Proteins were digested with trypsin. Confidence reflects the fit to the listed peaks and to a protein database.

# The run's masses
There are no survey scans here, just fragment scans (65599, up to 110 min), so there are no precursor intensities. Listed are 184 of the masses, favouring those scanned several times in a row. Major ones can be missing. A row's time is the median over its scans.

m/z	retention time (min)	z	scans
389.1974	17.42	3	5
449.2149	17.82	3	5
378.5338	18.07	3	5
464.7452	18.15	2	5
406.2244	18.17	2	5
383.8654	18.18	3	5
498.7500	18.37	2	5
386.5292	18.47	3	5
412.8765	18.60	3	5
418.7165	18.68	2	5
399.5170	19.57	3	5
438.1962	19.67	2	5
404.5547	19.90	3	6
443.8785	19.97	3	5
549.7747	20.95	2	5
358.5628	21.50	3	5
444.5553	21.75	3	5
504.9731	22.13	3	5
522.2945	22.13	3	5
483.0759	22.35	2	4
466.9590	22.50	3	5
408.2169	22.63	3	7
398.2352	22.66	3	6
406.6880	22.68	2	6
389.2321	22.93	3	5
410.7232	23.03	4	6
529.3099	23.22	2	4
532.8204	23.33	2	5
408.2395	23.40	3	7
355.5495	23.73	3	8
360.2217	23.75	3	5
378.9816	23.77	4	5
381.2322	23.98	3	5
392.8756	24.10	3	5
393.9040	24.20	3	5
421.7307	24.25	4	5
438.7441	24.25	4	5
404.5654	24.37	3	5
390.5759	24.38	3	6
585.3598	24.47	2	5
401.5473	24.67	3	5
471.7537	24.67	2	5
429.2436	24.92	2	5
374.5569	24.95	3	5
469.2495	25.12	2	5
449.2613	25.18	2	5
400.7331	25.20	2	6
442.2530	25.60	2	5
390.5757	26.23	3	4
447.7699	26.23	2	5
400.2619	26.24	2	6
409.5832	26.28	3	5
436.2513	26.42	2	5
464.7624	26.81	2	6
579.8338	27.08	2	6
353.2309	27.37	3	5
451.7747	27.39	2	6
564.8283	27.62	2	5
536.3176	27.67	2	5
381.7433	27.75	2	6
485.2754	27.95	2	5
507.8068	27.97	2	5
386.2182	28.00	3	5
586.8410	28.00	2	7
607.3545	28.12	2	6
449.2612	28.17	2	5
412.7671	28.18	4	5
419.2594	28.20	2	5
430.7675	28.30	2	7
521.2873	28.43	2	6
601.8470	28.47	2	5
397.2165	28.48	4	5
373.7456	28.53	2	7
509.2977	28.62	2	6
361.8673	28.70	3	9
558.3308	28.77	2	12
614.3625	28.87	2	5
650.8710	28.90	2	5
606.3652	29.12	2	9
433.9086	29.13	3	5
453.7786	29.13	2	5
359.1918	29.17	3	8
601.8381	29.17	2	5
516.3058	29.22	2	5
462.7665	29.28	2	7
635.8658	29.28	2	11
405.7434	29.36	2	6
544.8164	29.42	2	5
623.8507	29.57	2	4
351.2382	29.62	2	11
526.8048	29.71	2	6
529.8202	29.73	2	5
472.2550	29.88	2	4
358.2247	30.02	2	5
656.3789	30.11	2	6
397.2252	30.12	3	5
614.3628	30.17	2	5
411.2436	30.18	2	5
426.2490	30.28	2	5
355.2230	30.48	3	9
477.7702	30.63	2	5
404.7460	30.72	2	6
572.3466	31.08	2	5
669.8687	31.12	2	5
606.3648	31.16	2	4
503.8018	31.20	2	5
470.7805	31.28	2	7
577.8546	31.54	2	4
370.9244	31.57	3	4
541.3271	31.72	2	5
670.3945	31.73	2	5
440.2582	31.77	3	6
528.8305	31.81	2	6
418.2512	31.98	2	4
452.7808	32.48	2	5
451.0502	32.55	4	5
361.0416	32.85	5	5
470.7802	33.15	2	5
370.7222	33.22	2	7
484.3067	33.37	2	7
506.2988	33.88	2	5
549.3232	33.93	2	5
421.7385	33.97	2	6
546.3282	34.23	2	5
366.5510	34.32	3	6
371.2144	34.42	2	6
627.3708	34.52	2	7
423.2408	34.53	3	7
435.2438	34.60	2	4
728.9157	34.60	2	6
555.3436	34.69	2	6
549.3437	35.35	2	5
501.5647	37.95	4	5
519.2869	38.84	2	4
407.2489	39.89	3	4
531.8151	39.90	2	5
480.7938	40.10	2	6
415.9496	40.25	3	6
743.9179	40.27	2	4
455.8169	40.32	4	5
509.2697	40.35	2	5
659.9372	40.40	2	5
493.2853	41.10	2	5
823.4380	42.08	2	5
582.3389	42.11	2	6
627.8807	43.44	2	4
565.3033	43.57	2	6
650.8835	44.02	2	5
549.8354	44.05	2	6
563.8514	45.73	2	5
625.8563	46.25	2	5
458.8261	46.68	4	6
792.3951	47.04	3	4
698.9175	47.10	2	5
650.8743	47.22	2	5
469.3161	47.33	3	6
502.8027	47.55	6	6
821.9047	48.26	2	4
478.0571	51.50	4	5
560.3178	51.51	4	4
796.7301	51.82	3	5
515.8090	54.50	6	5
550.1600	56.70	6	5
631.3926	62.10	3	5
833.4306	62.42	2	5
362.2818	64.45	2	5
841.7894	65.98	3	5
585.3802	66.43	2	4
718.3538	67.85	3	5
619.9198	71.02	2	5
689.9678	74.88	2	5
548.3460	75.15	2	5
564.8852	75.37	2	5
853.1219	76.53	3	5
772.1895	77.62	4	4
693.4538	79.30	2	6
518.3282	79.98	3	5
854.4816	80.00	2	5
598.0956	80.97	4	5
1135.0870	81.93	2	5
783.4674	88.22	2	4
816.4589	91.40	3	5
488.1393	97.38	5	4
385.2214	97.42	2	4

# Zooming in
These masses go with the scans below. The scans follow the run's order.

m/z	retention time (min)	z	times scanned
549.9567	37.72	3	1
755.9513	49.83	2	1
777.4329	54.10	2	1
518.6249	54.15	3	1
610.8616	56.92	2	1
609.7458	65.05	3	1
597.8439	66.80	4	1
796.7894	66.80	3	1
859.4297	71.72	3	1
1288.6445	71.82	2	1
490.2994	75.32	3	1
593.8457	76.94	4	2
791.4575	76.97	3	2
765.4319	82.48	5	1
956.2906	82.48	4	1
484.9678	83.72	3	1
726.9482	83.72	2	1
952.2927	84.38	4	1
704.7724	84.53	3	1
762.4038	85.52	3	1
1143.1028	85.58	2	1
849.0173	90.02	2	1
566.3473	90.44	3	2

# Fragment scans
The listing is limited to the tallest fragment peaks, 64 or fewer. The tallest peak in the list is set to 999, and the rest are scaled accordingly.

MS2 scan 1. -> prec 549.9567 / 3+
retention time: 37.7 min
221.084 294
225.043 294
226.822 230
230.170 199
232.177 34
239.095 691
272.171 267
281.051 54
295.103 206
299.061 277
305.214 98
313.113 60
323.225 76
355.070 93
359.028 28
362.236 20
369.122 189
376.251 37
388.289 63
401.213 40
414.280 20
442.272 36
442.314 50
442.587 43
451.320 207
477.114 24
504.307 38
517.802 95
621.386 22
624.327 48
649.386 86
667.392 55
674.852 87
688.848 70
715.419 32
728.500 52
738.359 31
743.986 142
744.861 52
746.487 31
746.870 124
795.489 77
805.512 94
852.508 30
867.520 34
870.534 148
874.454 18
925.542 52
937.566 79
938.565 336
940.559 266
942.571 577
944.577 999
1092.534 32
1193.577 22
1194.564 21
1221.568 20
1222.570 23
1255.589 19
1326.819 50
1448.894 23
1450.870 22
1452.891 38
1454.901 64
Explained peaks: 272.171 (y2); 305.214 (whole tag); 376.251 (b1); 401.213 (y3); 504.307 (b2); 624.327 (b8(2+)); 688.848 (b9(2+)); 1255.589 (y10-17)
Proposed sequence: [+304.2071]-AQLNNMRDEPR
Est. probability: 0.35

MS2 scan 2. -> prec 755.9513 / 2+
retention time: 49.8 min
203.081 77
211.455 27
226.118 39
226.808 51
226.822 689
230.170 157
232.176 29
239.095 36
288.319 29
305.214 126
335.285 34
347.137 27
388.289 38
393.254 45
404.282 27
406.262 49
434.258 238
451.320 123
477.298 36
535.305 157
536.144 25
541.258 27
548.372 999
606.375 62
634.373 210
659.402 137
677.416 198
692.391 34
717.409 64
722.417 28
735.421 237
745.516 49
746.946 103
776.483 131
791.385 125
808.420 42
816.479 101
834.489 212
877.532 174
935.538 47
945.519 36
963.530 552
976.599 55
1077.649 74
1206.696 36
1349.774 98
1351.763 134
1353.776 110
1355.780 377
Explained peaks: 305.214 (whole tag); 406.262 (a1); 434.258 (b1); 451.320 (y1); 535.305 (b2); 548.372 (y2); 606.375 (a3); 634.373 (b3); 659.402 (y3-18); 677.416 (y3); 717.409 (b4-18); 735.421 (b4); 746.946 (precursor-18(2+)); 776.483 (y4); 816.479 (b5-18); 834.489 (b5); 877.532 (y5); 935.538 (a6); 945.519 (b6-18); 963.530 (b6); 976.599 (y6); 1077.649 (y7)
Proposed sequence: [+304.2071]-ETVTVEPK[+304.2071]
Est. probability: 0.99

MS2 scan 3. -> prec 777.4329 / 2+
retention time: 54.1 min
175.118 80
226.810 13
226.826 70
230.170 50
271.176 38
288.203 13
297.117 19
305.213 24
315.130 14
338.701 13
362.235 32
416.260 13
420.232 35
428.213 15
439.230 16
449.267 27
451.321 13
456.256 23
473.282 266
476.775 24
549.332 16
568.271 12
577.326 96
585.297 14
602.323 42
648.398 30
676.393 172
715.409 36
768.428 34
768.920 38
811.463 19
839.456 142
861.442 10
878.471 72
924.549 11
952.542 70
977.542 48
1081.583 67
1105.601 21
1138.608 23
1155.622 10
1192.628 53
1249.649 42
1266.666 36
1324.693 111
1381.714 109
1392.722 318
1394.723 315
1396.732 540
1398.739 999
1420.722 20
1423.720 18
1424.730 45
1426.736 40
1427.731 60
Explained peaks: 175.118 (y1); 271.176 (y2-17); 288.203 (y2); 297.117 (EGQ-18 internal); 305.213 (whole tag); 315.130 (EGQ internal); 362.235 (b1); 416.260 (y3); 428.213 (IEGQ internal); 449.267 (b2); 456.256 (y4-17); 473.282 (y4); 549.332 (a3); 577.326 (b3); 585.297 (y5-17); 602.323 (y5); 648.398 (a4); 676.393 (b4); 715.409 (y6); 768.428 (precursor-18(2+)); 768.920 (precursor-17(2+)); 811.463 (a5); 839.456 (b5); 861.442 (y7-17); 878.471 (y7); 924.549 (a6); 952.542 (b6); 977.542 (y8); 1081.583 (b7); 1105.601 (y9); 1138.608 (b8); 1192.628 (y10); 1266.666 (b9)
Proposed sequence: [+304.2071]-GSQVYIEGQLR
Est. probability: 0.99

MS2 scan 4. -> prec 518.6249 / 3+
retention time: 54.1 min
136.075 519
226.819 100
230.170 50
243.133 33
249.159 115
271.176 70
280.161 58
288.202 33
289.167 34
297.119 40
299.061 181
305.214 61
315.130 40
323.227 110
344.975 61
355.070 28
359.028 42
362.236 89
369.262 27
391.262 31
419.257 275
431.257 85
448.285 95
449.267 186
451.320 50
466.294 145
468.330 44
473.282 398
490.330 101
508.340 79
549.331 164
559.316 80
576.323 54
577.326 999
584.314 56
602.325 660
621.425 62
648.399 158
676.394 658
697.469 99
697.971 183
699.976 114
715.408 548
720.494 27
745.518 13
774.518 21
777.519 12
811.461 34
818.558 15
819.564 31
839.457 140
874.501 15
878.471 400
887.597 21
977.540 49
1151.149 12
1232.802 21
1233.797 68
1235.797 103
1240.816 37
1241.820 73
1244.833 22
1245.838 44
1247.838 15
Same neutral mass as scan 3, in a different charge state and at about the same time. The peaks in common include that scan's b4, b5, y2, y4, y5, y6, y7 and y8.
Explained peaks: 136.075 (Y immonium); 243.133 (IE internal); 271.176 (y2-17); 288.202 (y2); 297.119 (EGQ-18 internal); 305.214 (whole tag); 315.130 (EGQ internal); 362.236 (b1); 431.257 (b2-18); 449.267 (b2); 473.282 (y4); 549.331 (a3); 559.316 (b3-18); 577.326 (b3); 584.314 (y5-18); 602.325 (y5); 648.399 (a4); 676.394 (b4); 715.408 (y6); 811.461 (a5); 839.457 (b5); 878.471 (y7); 977.540 (y8)
Proposed sequence: [+304.2071]-GSQVYIEGQLR
Est. probability: 0.99

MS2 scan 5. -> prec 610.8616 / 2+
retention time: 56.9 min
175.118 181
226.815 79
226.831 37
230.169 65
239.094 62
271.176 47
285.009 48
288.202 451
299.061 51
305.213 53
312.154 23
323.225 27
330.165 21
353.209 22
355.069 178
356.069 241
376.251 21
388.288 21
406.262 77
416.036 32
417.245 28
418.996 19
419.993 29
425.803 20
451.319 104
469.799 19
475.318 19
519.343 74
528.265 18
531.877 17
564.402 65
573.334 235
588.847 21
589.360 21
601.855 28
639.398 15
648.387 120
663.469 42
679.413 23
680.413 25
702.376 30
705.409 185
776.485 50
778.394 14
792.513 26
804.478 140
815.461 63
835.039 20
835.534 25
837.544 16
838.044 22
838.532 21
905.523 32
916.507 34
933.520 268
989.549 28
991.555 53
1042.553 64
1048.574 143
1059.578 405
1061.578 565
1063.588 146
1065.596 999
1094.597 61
Explained peaks: 175.118 (y1); 271.176 (y2-17); 288.202 (y2); 305.213 (whole tag); 406.262 (b1); 417.245 (y3); 519.343 (b2); 573.334 (y5); 601.855 (precursor-18(2+)); 648.387 (b3); 702.376 (y6); 705.409 (b4); 776.485 (a5); 804.478 (b5); 815.461 (y7); 905.523 (a6); 933.520 (b6)
Proposed sequence: [+304.2071]-TLEGVEIR
Est. probability: 0.99

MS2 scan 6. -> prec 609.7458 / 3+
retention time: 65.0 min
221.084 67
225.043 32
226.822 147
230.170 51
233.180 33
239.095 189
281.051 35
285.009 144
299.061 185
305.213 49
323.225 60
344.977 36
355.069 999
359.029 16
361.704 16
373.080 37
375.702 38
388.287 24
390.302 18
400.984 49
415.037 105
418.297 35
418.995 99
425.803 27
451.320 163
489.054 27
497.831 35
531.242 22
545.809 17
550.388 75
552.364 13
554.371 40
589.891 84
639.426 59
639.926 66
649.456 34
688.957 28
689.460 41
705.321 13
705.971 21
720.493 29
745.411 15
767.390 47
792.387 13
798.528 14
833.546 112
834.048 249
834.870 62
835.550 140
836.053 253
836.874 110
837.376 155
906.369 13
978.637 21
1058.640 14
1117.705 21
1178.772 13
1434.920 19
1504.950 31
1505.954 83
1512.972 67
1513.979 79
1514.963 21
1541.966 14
Explained peaks: 305.213 (whole tag); 390.302 (a1); 418.297 (b1); 425.803 (b2(2+)); 451.320 (y1); 497.831 (b4(2+)); 550.388 (y2); 554.371 (b5(2+)); 589.891 (b6(2+)); 639.426 (b7(2+)); 639.926 (b7(2+)+i); 649.456 (y3); 688.957 (b8(2+)); 689.460 (b8(2+)+i); 720.493 (y4); 1178.772 (b6)
Proposed sequence: [+304.2071]-LK[+304.2071]GSLAVVK[+304.2071]
Est. probability: 0.90

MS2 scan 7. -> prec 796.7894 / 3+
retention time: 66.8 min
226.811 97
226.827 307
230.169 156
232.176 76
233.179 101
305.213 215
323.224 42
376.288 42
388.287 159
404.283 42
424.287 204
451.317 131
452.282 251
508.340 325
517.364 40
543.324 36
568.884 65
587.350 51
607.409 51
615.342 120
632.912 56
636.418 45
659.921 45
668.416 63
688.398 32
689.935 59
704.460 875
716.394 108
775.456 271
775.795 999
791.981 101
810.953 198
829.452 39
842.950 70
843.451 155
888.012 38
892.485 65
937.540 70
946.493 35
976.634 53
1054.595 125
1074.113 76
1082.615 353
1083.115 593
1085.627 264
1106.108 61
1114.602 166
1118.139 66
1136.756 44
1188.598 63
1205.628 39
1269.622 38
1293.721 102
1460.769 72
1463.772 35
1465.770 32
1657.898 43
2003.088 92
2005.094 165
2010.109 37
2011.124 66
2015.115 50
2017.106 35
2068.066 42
Explained peaks: 305.213 (whole tag); 424.287 (a1); 451.317 (y1); 452.282 (b1); 508.340 (y2); 568.884 (y5(2+)); 587.350 (a2); 607.409 (y3); 615.342 (b2); 632.912 (y6(2+)); 688.398 (a3); 689.935 (y7(2+)); 704.460 (y4); 716.394 (b3); 775.456 (precursor-64(3+)); 842.950 (b8(2+)); 946.493 (b5-64); 1136.756 (y5); 1188.598 (b7-64)
Proposed sequence: [+304.2071]-FYTM[+15.9949]FNQK[+304.2071]PVGK[+304.2071]
Est. probability: 0.99

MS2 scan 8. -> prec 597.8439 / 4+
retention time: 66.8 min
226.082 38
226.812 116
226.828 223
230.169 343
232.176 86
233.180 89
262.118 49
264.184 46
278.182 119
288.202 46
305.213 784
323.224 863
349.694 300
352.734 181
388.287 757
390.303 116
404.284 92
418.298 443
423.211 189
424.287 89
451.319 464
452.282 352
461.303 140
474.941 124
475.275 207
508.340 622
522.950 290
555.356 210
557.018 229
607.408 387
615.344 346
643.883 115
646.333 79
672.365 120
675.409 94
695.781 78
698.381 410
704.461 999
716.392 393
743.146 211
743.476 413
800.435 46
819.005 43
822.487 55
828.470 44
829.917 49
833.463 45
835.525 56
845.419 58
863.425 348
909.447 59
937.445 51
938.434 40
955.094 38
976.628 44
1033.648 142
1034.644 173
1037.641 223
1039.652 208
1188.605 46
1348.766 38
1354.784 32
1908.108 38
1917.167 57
Same neutral mass as scan 7, in a different charge state and at about the same time. Recurring here: that scan's b1, b2, b3, y1, y2, y3 and y4.
Explained peaks: 305.213 (whole tag); 352.734 (y4(2+)); 424.287 (a1); 451.319 (y1); 452.282 (b1); 508.340 (y2); 607.408 (y3); 615.344 (b2); 675.409 (NQK[+304.2071] internal); 698.381 (b3-18); 704.461 (y4); 716.392 (b3); 828.470 (y9-17(2+)); 845.419 (b4-18); 863.425 (b4)
Proposed sequence: [+304.2071]-FYTM[+15.9949]FNQK[+304.2071]PVGK[+304.2071]
Est. probability: 0.99

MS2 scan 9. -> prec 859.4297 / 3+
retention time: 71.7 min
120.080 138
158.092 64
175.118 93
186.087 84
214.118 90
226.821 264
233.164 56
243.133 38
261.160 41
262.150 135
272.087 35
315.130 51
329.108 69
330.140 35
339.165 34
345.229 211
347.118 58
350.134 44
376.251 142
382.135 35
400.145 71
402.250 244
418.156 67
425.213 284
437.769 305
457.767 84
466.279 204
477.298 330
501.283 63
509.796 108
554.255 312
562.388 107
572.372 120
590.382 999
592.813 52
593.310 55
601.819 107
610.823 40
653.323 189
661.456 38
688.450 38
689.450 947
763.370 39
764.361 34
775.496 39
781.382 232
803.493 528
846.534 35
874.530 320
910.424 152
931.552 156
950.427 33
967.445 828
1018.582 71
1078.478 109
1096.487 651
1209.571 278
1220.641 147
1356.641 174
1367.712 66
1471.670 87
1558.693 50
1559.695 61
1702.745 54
Explained peaks: 120.080 (F immonium); 158.092 (y1-17); 175.118 (y1); 186.087 (NA internal); 214.118 (VN internal); 233.164 (FL-28 internal); 243.133 (LE internal); 261.160 (FL internal); 262.150 (y2); 315.130 (GEQ internal); 330.140 (NAGS internal); 347.118 (GSSD internal); 350.134 (SDF internal); 376.251 (b1); 425.213 (y3); 477.298 (b2); 554.255 (y4); 562.388 (a3); 572.372 (b3-18); 590.382 (b3); 653.323 (y5); 661.456 (a4); 689.450 (b4); 763.370 (y6-18); 764.361 (y6-17); 775.496 (a5); 781.382 (y6); 803.493 (b5); 846.534 (a6); 874.530 (b6); 910.424 (y7); 931.552 (b7); 950.427 (y8-17); 967.445 (y8); 1018.582 (b8); 1078.478 (y9-18); 1096.487 (y9); 1209.571 (y10); 1220.641 (b10); 1356.641 (y11); 1367.712 (b11); 1471.670 (y12); 1558.693 (y13); 1559.695 (y13+i); 1702.745 (y15)
Proposed sequence: [+304.2071]-ATIVNAGSSDFLEGEQVEYSR
Est. probability: 0.99

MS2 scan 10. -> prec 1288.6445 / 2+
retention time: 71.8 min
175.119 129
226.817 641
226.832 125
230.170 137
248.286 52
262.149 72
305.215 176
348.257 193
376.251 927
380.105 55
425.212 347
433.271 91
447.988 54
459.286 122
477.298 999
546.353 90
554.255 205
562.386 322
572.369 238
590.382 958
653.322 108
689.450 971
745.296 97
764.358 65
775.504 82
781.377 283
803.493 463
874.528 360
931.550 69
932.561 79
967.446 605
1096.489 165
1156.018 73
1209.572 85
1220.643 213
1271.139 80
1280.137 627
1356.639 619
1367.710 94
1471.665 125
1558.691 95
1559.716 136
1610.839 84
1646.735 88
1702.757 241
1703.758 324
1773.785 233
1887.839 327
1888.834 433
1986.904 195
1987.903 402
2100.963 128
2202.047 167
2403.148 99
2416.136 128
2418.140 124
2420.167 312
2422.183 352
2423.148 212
The same neutral mass as scan 9, at another charge and at about the same time. Shared peaks include scan 9's y6, y8, y9, y10, y11, y12, y13 and y15.
Explained peaks: 175.119 (y1); 262.149 (y2); 305.215 (whole tag); 348.257 (a1); 376.251 (b1); 425.212 (y3); 459.286 (b2-18); 477.298 (b2); 554.255 (y4); 562.386 (a3); 572.369 (b3-18); 590.382 (b3); 653.322 (y5); 689.450 (b4); 764.358 (y6-17); 781.377 (y6); 803.493 (b5); 874.528 (b6); 931.550 (b7); 932.561 (b7+i); 967.446 (y8); 1096.489 (y9); 1209.572 (y10); 1220.643 (b10); 1280.137 (precursor-17(2+)); 1356.639 (y11); 1367.710 (b11); 1471.665 (y12); 1558.691 (y13); 1702.757 (y15); 1703.758 (y15+i); 1773.785 (y16); 1887.839 (y17); 1888.834 (y17+i); 1986.904 (y18); 1987.903 (y18+i)
Proposed sequence: [+304.2071]-ATIVNAGSSDFLEGEQVEYSR
Est. probability: 0.99

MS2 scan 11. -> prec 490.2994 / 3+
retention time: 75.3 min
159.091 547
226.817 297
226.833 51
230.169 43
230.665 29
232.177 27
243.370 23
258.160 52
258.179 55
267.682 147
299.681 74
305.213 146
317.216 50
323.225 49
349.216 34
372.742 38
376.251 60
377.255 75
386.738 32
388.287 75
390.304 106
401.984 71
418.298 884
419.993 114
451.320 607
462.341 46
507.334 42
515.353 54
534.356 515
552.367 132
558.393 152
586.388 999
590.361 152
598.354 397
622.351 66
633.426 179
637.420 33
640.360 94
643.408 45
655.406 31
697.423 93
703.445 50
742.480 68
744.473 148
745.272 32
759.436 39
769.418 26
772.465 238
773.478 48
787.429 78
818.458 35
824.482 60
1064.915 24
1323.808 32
Explained peaks: 159.091 (W immonium); 267.682 (y2-64(2+)); 299.681 (y2(2+)); 305.213 (whole tag); 317.216 (y3-64(2+)); 349.216 (y3(2+)); 390.304 (a1); 418.298 (b1); 451.320 (y1); 515.353 (b2); 534.356 (y2-64); 558.393 (a3); 586.388 (b3); 598.354 (y2); 633.426 (y3-64); 697.423 (y3); 744.473 (a4); 772.465 (b4)
Proposed sequence: [+304.2071]-LPAWVM[+15.9949]K[+304.2071]
Est. probability: 0.99

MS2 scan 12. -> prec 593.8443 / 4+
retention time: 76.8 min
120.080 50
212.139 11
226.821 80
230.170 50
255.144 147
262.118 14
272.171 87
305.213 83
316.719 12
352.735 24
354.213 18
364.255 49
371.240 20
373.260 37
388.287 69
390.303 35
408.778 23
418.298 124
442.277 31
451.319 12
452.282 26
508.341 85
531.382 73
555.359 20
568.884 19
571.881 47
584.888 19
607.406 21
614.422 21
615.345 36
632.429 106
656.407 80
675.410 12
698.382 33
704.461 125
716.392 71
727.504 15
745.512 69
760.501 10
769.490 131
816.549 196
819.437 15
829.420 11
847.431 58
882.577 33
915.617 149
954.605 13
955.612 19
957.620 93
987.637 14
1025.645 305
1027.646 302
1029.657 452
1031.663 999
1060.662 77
Against scan 7, this peptide measures about 16.00 Da lighter. The peaks in common include scan 7's b1, b2, b3, y1, y2, y3, y4 and y5(2+).
Explained peaks: 120.080 (F immonium); 305.213 (whole tag); 352.735 (y4(2+)); 451.319 (y1); 452.282 (b1); 508.341 (y2); 568.884 (y5(2+)); 607.406 (y3); 615.345 (b2); 698.382 (b3-18); 704.461 (y4); 716.392 (b3); 819.437 (a4); 829.420 (b4-18); 847.431 (b4)
Proposed sequence: [+304.2071]-FYTMFNQK[+304.2071]PVGK[+304.2071]
Est. probability: 0.90
Looks chimeric with: [+304.2071]-LITIAVPR, charge 2, m/z 593.90; its peaks: 272.171 (y2); 371.240 (y3); 442.277 (y4); 531.382 (b2); 555.359 (y5); 632.429 (b3); 656.407 (y6); 745.512 (b4); 769.490 (y7); 816.549 (b5); 915.617 (b6)

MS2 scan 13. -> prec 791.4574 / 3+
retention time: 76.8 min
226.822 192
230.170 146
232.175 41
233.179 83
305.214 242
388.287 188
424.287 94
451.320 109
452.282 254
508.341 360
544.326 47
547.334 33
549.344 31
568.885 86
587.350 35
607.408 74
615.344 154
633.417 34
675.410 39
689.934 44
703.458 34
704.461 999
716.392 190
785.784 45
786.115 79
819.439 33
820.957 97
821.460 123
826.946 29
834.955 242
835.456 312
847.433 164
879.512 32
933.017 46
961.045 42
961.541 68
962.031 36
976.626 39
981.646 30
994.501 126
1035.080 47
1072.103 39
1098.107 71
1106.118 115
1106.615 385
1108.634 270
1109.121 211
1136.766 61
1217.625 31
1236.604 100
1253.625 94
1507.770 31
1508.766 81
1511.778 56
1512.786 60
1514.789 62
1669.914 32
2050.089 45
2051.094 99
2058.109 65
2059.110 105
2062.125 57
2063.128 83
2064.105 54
Same neutral mass as scan 12, at another charge and at about the same time. The peaks in common include scan 12's b2, b3, b4, y1, y2, y3, y4 and y5(2+).
Explained peaks: 305.214 (whole tag); 424.287 (a1); 451.320 (y1); 452.282 (b1); 508.341 (y2); 568.885 (y5(2+)); 587.350 (a2); 607.408 (y3); 615.344 (b2); 675.410 (NQK[+304.2071] internal); 689.934 (y7(2+)); 704.461 (y4); 716.392 (b3); 785.784 (precursor-17(3+)); 786.115 (precursor-17(3+)+i); 819.439 (a4); 834.955 (b8(2+)); 835.456 (b8(2+)+i); 847.433 (b4); 879.512 (y10(2+)); 933.017 (b10(2+)); 961.045 (y11(2+)); 961.541 (y11(2+)+i); 994.501 (b5); 1136.766 (y5); 1236.604 (b7)
Proposed sequence: [+304.2071]-FYTMFNQK[+304.2071]PVGK[+304.2071]
Est. probability: 0.99

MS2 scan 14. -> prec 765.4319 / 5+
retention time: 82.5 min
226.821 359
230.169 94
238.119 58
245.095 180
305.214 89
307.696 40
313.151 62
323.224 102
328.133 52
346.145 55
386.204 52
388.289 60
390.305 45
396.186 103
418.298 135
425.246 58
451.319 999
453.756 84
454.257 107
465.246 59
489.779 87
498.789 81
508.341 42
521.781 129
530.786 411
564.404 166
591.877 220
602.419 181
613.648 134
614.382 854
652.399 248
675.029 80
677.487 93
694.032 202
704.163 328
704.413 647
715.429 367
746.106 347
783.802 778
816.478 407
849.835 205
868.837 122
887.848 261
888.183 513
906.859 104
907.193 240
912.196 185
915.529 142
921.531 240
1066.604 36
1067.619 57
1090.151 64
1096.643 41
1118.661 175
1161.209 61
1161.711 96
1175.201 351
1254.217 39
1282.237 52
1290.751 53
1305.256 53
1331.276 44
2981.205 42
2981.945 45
Explained peaks: 245.095 (PM[+15.9949] internal); 305.214 (whole tag); 307.696 (y2(2+)); 313.151 (PTGG internal); 328.133 (TPM[+15.9949]-18 internal); 346.145 (TPM[+15.9949] internal); 390.305 (a1); 418.298 (b1); 451.319 (y1); 498.789 (y6-64(2+)); 521.781 (y6-18(2+)); 530.786 (y6(2+)); 591.877 (b5(2+)); 614.382 (y2); 715.429 (y3); 746.106 (b15(3+)); 783.802 (b16(3+)); 816.478 (y4); 849.835 (b18(3+)); 868.837 (b19(3+)); 887.848 (b20(3+)); 888.183 (b20(3+)+i); 921.531 (b21(3+)); 1090.151 (b14(2+)); 1118.661 (b15(2+)); 1175.201 (b16(2+)); 1331.276 (b20(2+))
Proposed sequence: [+304.2071]-INAFK[+304.2071]PTADRPFVLGLPTGGTPM[+15.9949]TTYK[+304.2071] with an M+1 precursor
Est. probability: 0.75
Next best: [+304.2071]-INAFK[+304.2071]PTADRPFVLGLPTGGTP[+15.9949]MTTYK[+304.2071] with an M+1 precursor (0.20)
The peaks do not settle the modification site.

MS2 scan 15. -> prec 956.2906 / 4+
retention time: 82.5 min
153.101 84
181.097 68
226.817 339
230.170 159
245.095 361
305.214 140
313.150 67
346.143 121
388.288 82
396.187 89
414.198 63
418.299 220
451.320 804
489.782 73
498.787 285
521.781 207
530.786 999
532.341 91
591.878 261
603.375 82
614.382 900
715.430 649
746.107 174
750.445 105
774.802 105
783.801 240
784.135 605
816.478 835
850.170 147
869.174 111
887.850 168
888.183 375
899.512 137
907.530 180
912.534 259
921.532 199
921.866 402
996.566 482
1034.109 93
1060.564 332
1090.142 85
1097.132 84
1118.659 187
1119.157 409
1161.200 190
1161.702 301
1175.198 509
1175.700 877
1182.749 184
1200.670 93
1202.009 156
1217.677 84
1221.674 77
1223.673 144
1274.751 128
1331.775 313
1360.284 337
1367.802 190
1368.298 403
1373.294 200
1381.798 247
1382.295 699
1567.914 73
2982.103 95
Explained peaks: 245.095 (PM[+15.9949] internal); 305.214 (whole tag); 313.150 (PTGG internal); 346.143 (TPM[+15.9949] internal); 414.198 (PTGGT internal); 418.299 (b1); 451.320 (y1); 498.787 (y6-64(2+)); 521.781 (y6-18(2+)); 530.786 (y6(2+)); 532.341 (b2); 591.878 (b5(2+)); 603.375 (b3); 614.382 (y2); 715.430 (y3); 746.107 (b15(3+)); 750.445 (b4); 783.801 (b16(3+)); 784.135 (b16(3+)+i); 816.478 (y4); 887.850 (b20(3+)); 888.183 (b20(3+)+i); 899.512 (y5-64); 921.532 (b21(3+)); 921.866 (b21(3+)+i); 996.566 (y6-64); 1060.564 (y6); 1090.142 (b14(2+)); 1118.659 (b15(2+)); 1119.157 (b15(2+)+i); 1175.198 (b16(2+)); 1175.700 (b16(2+)+i); 1182.749 (b5); 1381.798 (b21(2+)); 1382.295 (b21(2+)+i)
Proposed sequence: [+304.2071]-INAFK[+304.2071]PTADRPFVLGLPTGGTPM[+15.9949]TTYK[+304.2071]
Est. probability: 0.99

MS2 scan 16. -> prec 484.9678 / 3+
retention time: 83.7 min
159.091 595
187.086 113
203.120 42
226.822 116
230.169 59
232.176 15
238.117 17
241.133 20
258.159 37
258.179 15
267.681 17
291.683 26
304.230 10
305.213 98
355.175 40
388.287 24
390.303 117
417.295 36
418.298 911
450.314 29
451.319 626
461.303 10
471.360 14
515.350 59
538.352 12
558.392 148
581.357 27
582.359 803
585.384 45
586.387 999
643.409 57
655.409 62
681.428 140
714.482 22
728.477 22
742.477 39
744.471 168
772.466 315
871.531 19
Relative to scan 11, the neutral mass is about 15.99 Da lighter. The peaks in common include that scan's b1, b2, b3, b4 and y1. Moved by the same mass, divided by the ion's charge: that scan's y2 to 582.359, y2(2+) to 291.683, y3 to 681.428.
Explained peaks: 159.091 (W immonium); 291.683 (y2(2+)); 305.213 (whole tag); 355.175 (PAW internal); 390.303 (a1); 418.298 (b1); 451.319 (y1); 515.350 (b2); 558.392 (a3); 582.359 (y2); 586.387 (b3); 681.428 (y3); 744.471 (a4); 772.466 (b4); 871.531 (b5)
Proposed sequence: [+304.2071]-LPAWVMK[+304.2071]
Est. probability: 0.99

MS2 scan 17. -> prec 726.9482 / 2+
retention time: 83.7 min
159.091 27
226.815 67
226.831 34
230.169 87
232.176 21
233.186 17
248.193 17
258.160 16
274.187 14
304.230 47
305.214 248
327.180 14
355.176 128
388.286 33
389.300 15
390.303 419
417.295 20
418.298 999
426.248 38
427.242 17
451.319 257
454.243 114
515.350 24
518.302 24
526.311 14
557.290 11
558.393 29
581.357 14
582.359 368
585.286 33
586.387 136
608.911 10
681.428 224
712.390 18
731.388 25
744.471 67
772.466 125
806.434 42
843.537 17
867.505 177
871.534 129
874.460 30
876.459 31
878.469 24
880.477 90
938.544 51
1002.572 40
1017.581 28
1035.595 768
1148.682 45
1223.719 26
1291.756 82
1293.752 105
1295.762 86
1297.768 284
The same neutral mass as scan 16, at another charge and at about the same time. Recurring here: that scan's b1, b2, b3, b4, b5, y1, y2 and y3.
Explained peaks: 159.091 (W immonium); 305.214 (whole tag); 355.176 (PAW internal); 390.303 (a1); 418.298 (b1); 451.319 (y1); 454.243 (PAWV internal); 515.350 (b2); 518.302 (y6(2+)); 558.393 (a3); 582.359 (y2); 585.286 (PAWVM internal); 586.387 (b3); 681.428 (y3); 744.471 (a4); 772.466 (b4); 843.537 (a5); 867.505 (y4); 871.534 (b5); 938.544 (y5); 1002.572 (b6); 1035.595 (y6)
Proposed sequence: [+304.2071]-LPAWVMK[+304.2071]
Est. probability: 0.99

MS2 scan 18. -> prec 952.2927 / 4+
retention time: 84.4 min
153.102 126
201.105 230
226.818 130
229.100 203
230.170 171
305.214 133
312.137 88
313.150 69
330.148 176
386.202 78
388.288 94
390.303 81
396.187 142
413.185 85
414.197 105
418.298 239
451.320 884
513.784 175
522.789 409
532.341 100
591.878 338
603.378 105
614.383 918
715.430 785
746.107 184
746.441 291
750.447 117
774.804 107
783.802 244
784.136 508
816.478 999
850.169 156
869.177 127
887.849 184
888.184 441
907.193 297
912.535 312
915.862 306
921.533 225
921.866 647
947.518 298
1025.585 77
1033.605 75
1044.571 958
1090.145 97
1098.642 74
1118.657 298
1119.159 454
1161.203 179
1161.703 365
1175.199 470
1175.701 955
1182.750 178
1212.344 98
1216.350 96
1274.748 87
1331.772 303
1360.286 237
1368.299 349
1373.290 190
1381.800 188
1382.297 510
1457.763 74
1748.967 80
Compared with scan 15, the neutral mass is about 15.99 Da lighter. Recurring here: scan 15's b16(3+), b20(3+), b21(2+), b21(3+), y1, y2, y3 and y4. Shifted by that mass, divided by the ion's charge: scan 15's y6 to 1044.571, y6(2+) to 522.789.
Explained peaks: 201.105 (PM-28 internal); 229.100 (PM internal); 305.214 (whole tag); 312.137 (TPM-18 internal); 313.150 (PTGG internal); 330.148 (TPM internal); 390.303 (a1); 414.197 (PTGGT internal); 418.298 (b1); 451.320 (y1); 513.784 (y6-18(2+)); 522.789 (y6(2+)); 532.341 (b2); 591.878 (b5(2+)); 603.378 (b3); 614.383 (y2); 715.430 (y3); 746.107 (b15(3+)); 746.441 (b15(3+)+i); 750.447 (b4); 783.802 (b16(3+)); 784.136 (b16(3+)+i); 816.478 (y4); 887.849 (b20(3+)); 888.184 (b20(3+)+i); 921.533 (b21(3+)); 921.866 (b21(3+)+i); 947.518 (y5); 1033.605 (b13(2+)); 1044.571 (y6); 1090.145 (b14(2+)); 1118.657 (b15(2+)); 1119.159 (b15(2+)+i); 1175.199 (b16(2+)); 1175.701 (b16(2+)+i); 1182.750 (b5); 1373.290 (b21-17(2+)); 1381.800 (b21(2+)); 1382.297 (b21(2+)+i); 1457.763 (y11)
Proposed sequence: [+304.2071]-INAFK[+304.2071]PTADRPFVLGLPTGGTPMTTYK[+304.2071]
Est. probability: 0.99

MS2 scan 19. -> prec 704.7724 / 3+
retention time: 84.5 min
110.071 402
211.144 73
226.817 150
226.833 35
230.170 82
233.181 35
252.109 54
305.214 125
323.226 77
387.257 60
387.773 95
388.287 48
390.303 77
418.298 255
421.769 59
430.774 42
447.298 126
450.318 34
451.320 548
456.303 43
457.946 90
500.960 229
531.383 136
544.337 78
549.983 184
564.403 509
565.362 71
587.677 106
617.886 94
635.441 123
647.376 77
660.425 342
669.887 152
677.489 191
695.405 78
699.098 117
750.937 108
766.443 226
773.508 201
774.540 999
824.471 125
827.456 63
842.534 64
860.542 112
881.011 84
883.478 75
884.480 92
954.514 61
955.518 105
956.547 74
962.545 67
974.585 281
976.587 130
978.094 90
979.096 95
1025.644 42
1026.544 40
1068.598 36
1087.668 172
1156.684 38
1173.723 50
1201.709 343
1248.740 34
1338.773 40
Explained peaks: 110.071 (H immonium); 211.144 (PL internal); 252.109 (NH internal); 305.214 (whole tag); 387.773 (y4(2+)); 390.303 (a1); 418.298 (b1); 451.320 (y1); 456.303 (y5(2+)); 531.383 (b2); 564.403 (y2); 660.425 (b3); 669.887 (b9(2+)); 677.489 (y3); 699.098 (precursor-17(3+)); 766.443 (b11-17(2+)); 773.508 (b4); 774.540 (y4); 842.534 (b5-18); 860.542 (b5); 974.585 (b6); 1025.644 (y6); 1087.668 (b7); 1173.723 (a8); 1201.709 (b8); 1338.773 (b9)
Proposed sequence: [+304.2071]-LLELSNLNHPLLK[+304.2071]
Est. probability: 0.99

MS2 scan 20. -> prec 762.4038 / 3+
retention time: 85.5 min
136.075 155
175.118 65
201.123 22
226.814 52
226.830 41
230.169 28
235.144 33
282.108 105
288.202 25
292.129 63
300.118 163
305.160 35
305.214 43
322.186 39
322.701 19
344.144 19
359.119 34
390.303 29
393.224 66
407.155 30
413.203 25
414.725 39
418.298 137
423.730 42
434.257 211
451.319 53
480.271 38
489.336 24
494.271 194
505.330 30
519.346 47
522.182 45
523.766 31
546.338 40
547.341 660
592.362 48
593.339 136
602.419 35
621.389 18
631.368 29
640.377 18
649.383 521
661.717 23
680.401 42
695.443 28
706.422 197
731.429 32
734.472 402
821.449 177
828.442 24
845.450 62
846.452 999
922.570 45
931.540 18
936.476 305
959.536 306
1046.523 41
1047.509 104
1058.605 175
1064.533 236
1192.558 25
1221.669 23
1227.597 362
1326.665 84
Explained peaks: 136.075 (Y immonium); 175.118 (y1); 201.123 (VT internal); 282.108 (PSD-18 internal); 292.129 (YQ internal); 300.118 (PSD internal); 305.160 (y2-17); 305.214 (whole tag); 322.186 (y2); 344.144 (DDL internal); 359.119 (QDD internal); 393.224 (y3); 407.155 (YQD internal); 413.203 (IPSD internal); 434.257 (b1); 494.271 (y4); 519.346 (a2); 522.182 (YQDD internal); 523.766 (y9-18(2+)); 547.341 (b2); 593.339 (y5); 706.422 (y6); 731.429 (b4); 821.449 (y7); 828.442 (b5-18); 846.452 (b5); 931.540 (a6); 936.476 (y8); 959.536 (b6); 1046.523 (y9-18); 1047.509 (y9-17); 1058.605 (b7); 1064.533 (y9); 1221.669 (b8); 1227.597 (y10); 1326.665 (y11)
Proposed sequence: [+304.2071]-EIPSDIVYQDDLVTAFR
Est. probability: 0.99

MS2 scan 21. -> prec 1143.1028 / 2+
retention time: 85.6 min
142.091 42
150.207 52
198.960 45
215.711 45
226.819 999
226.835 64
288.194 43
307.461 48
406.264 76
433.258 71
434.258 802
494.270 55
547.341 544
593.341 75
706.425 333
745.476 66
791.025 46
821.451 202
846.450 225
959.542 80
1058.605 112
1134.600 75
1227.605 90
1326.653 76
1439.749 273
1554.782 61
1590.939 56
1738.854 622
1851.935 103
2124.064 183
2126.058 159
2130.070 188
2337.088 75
The same neutral mass as scan 20, at another charge and at about the same time. The peaks in common include scan 20's b6, b7, y4, y5, y6, y7, y10 and y11.
Explained peaks: 406.264 (a1); 434.258 (b1); 494.270 (y4); 547.341 (b2); 593.341 (y5); 706.425 (y6); 821.451 (y7); 846.450 (b5); 959.542 (b6); 1058.605 (b7); 1134.600 (precursor-17(2+)); 1227.605 (y10); 1326.653 (y11); 1439.749 (y12); 1554.782 (y13); 1738.854 (y15); 1851.935 (y16)
Proposed sequence: [+304.2071]-EIPSDIVYQDDLVTAFR
Est. probability: 0.99

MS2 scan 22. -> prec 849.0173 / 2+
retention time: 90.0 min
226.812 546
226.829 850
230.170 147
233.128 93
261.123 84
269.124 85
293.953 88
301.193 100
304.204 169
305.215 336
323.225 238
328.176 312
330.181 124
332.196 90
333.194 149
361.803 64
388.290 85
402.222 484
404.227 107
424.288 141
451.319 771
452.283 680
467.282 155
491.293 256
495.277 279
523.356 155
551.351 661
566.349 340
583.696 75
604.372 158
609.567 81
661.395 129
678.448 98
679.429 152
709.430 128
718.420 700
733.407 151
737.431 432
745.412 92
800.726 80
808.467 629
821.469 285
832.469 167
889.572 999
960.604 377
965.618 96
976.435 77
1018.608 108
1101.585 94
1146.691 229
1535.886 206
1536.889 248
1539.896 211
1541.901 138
Explained peaks: 305.215 (whole tag); 424.288 (a1); 451.319 (y1); 452.283 (b1); 523.356 (a2); 551.351 (b2); 566.349 (y2); 679.429 (y3); 709.430 (a3); 737.431 (b3); 808.467 (b4); 889.572 (y5); 960.604 (y6); 1018.608 (b6); 1146.691 (y7)
Proposed sequence: [+304.2071]-FVWAPLIDK[+304.2071]
Est. probability: 0.99

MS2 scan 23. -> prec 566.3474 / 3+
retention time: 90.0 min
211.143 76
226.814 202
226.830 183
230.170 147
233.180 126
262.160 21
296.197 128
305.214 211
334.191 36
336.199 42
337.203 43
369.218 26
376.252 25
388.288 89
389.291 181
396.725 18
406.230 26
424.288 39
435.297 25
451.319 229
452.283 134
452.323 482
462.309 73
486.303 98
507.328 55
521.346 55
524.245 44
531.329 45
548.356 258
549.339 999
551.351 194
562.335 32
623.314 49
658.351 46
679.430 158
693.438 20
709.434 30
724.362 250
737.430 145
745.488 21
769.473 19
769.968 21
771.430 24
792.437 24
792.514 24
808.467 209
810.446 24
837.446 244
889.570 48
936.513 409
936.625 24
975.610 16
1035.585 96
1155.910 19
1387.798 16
The same neutral mass as scan 22, at another charge and at about the same time. Shared peaks include scan 22's b1, b2, b3, b4, y1, y3 and y5.
Explained peaks: 305.214 (whole tag); 424.288 (a1); 451.319 (y1); 452.283 (b1); 551.351 (b2); 679.430 (y3); 709.434 (a3); 737.430 (b3); 792.514 (y4); 808.467 (b4); 889.570 (y5)
Proposed sequence: [+304.2071]-FVWAPLIDK[+304.2071]
Est. probability: 0.99

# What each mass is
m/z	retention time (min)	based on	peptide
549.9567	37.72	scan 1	[+304.2071]-AQLNNMRDEPR (only a guess)
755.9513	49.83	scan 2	[+304.2071]-ETVTVEPK[+304.2071]
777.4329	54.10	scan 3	[+304.2071]-GSQVYIEGQLR
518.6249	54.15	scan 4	[+304.2071]-GSQVYIEGQLR
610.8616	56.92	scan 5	[+304.2071]-TLEGVEIR
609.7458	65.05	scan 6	[+304.2071]-LK[+304.2071]GSLAVVK[+304.2071]
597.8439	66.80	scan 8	[+304.2071]-FYTM[+15.9949]FNQK[+304.2071]PVGK[+304.2071]
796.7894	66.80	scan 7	[+304.2071]-FYTM[+15.9949]FNQK[+304.2071]PVGK[+304.2071]
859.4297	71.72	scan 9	[+304.2071]-ATIVNAGSSDFLEGEQVEYSR
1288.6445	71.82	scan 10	[+304.2071]-ATIVNAGSSDFLEGEQVEYSR
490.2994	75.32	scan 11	[+304.2071]-LPAWVM[+15.9949]K[+304.2071]
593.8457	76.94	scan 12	[+304.2071]-FYTMFNQK[+304.2071]PVGK[+304.2071]
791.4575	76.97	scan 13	[+304.2071]-FYTMFNQK[+304.2071]PVGK[+304.2071]
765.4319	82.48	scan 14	[+304.2071]-INAFK[+304.2071]PTADRPFVLGLPTGGTPM[+15.9949]TTYK[+304.2071] with an M+1 precursor (site uncertain)
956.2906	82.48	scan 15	[+304.2071]-INAFK[+304.2071]PTADRPFVLGLPTGGTPM[+15.9949]TTYK[+304.2071]
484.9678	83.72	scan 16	[+304.2071]-LPAWVMK[+304.2071]
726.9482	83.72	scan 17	[+304.2071]-LPAWVMK[+304.2071]
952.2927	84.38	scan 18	[+304.2071]-INAFK[+304.2071]PTADRPFVLGLPTGGTPMTTYK[+304.2071]
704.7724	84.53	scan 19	[+304.2071]-LLELSNLNHPLLK[+304.2071]
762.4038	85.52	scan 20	[+304.2071]-EIPSDIVYQDDLVTAFR
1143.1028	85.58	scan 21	[+304.2071]-EIPSDIVYQDDLVTAFR
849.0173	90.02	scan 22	[+304.2071]-FVWAPLIDK[+304.2071]
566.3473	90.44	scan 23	[+304.2071]-FVWAPLIDK[+304.2071]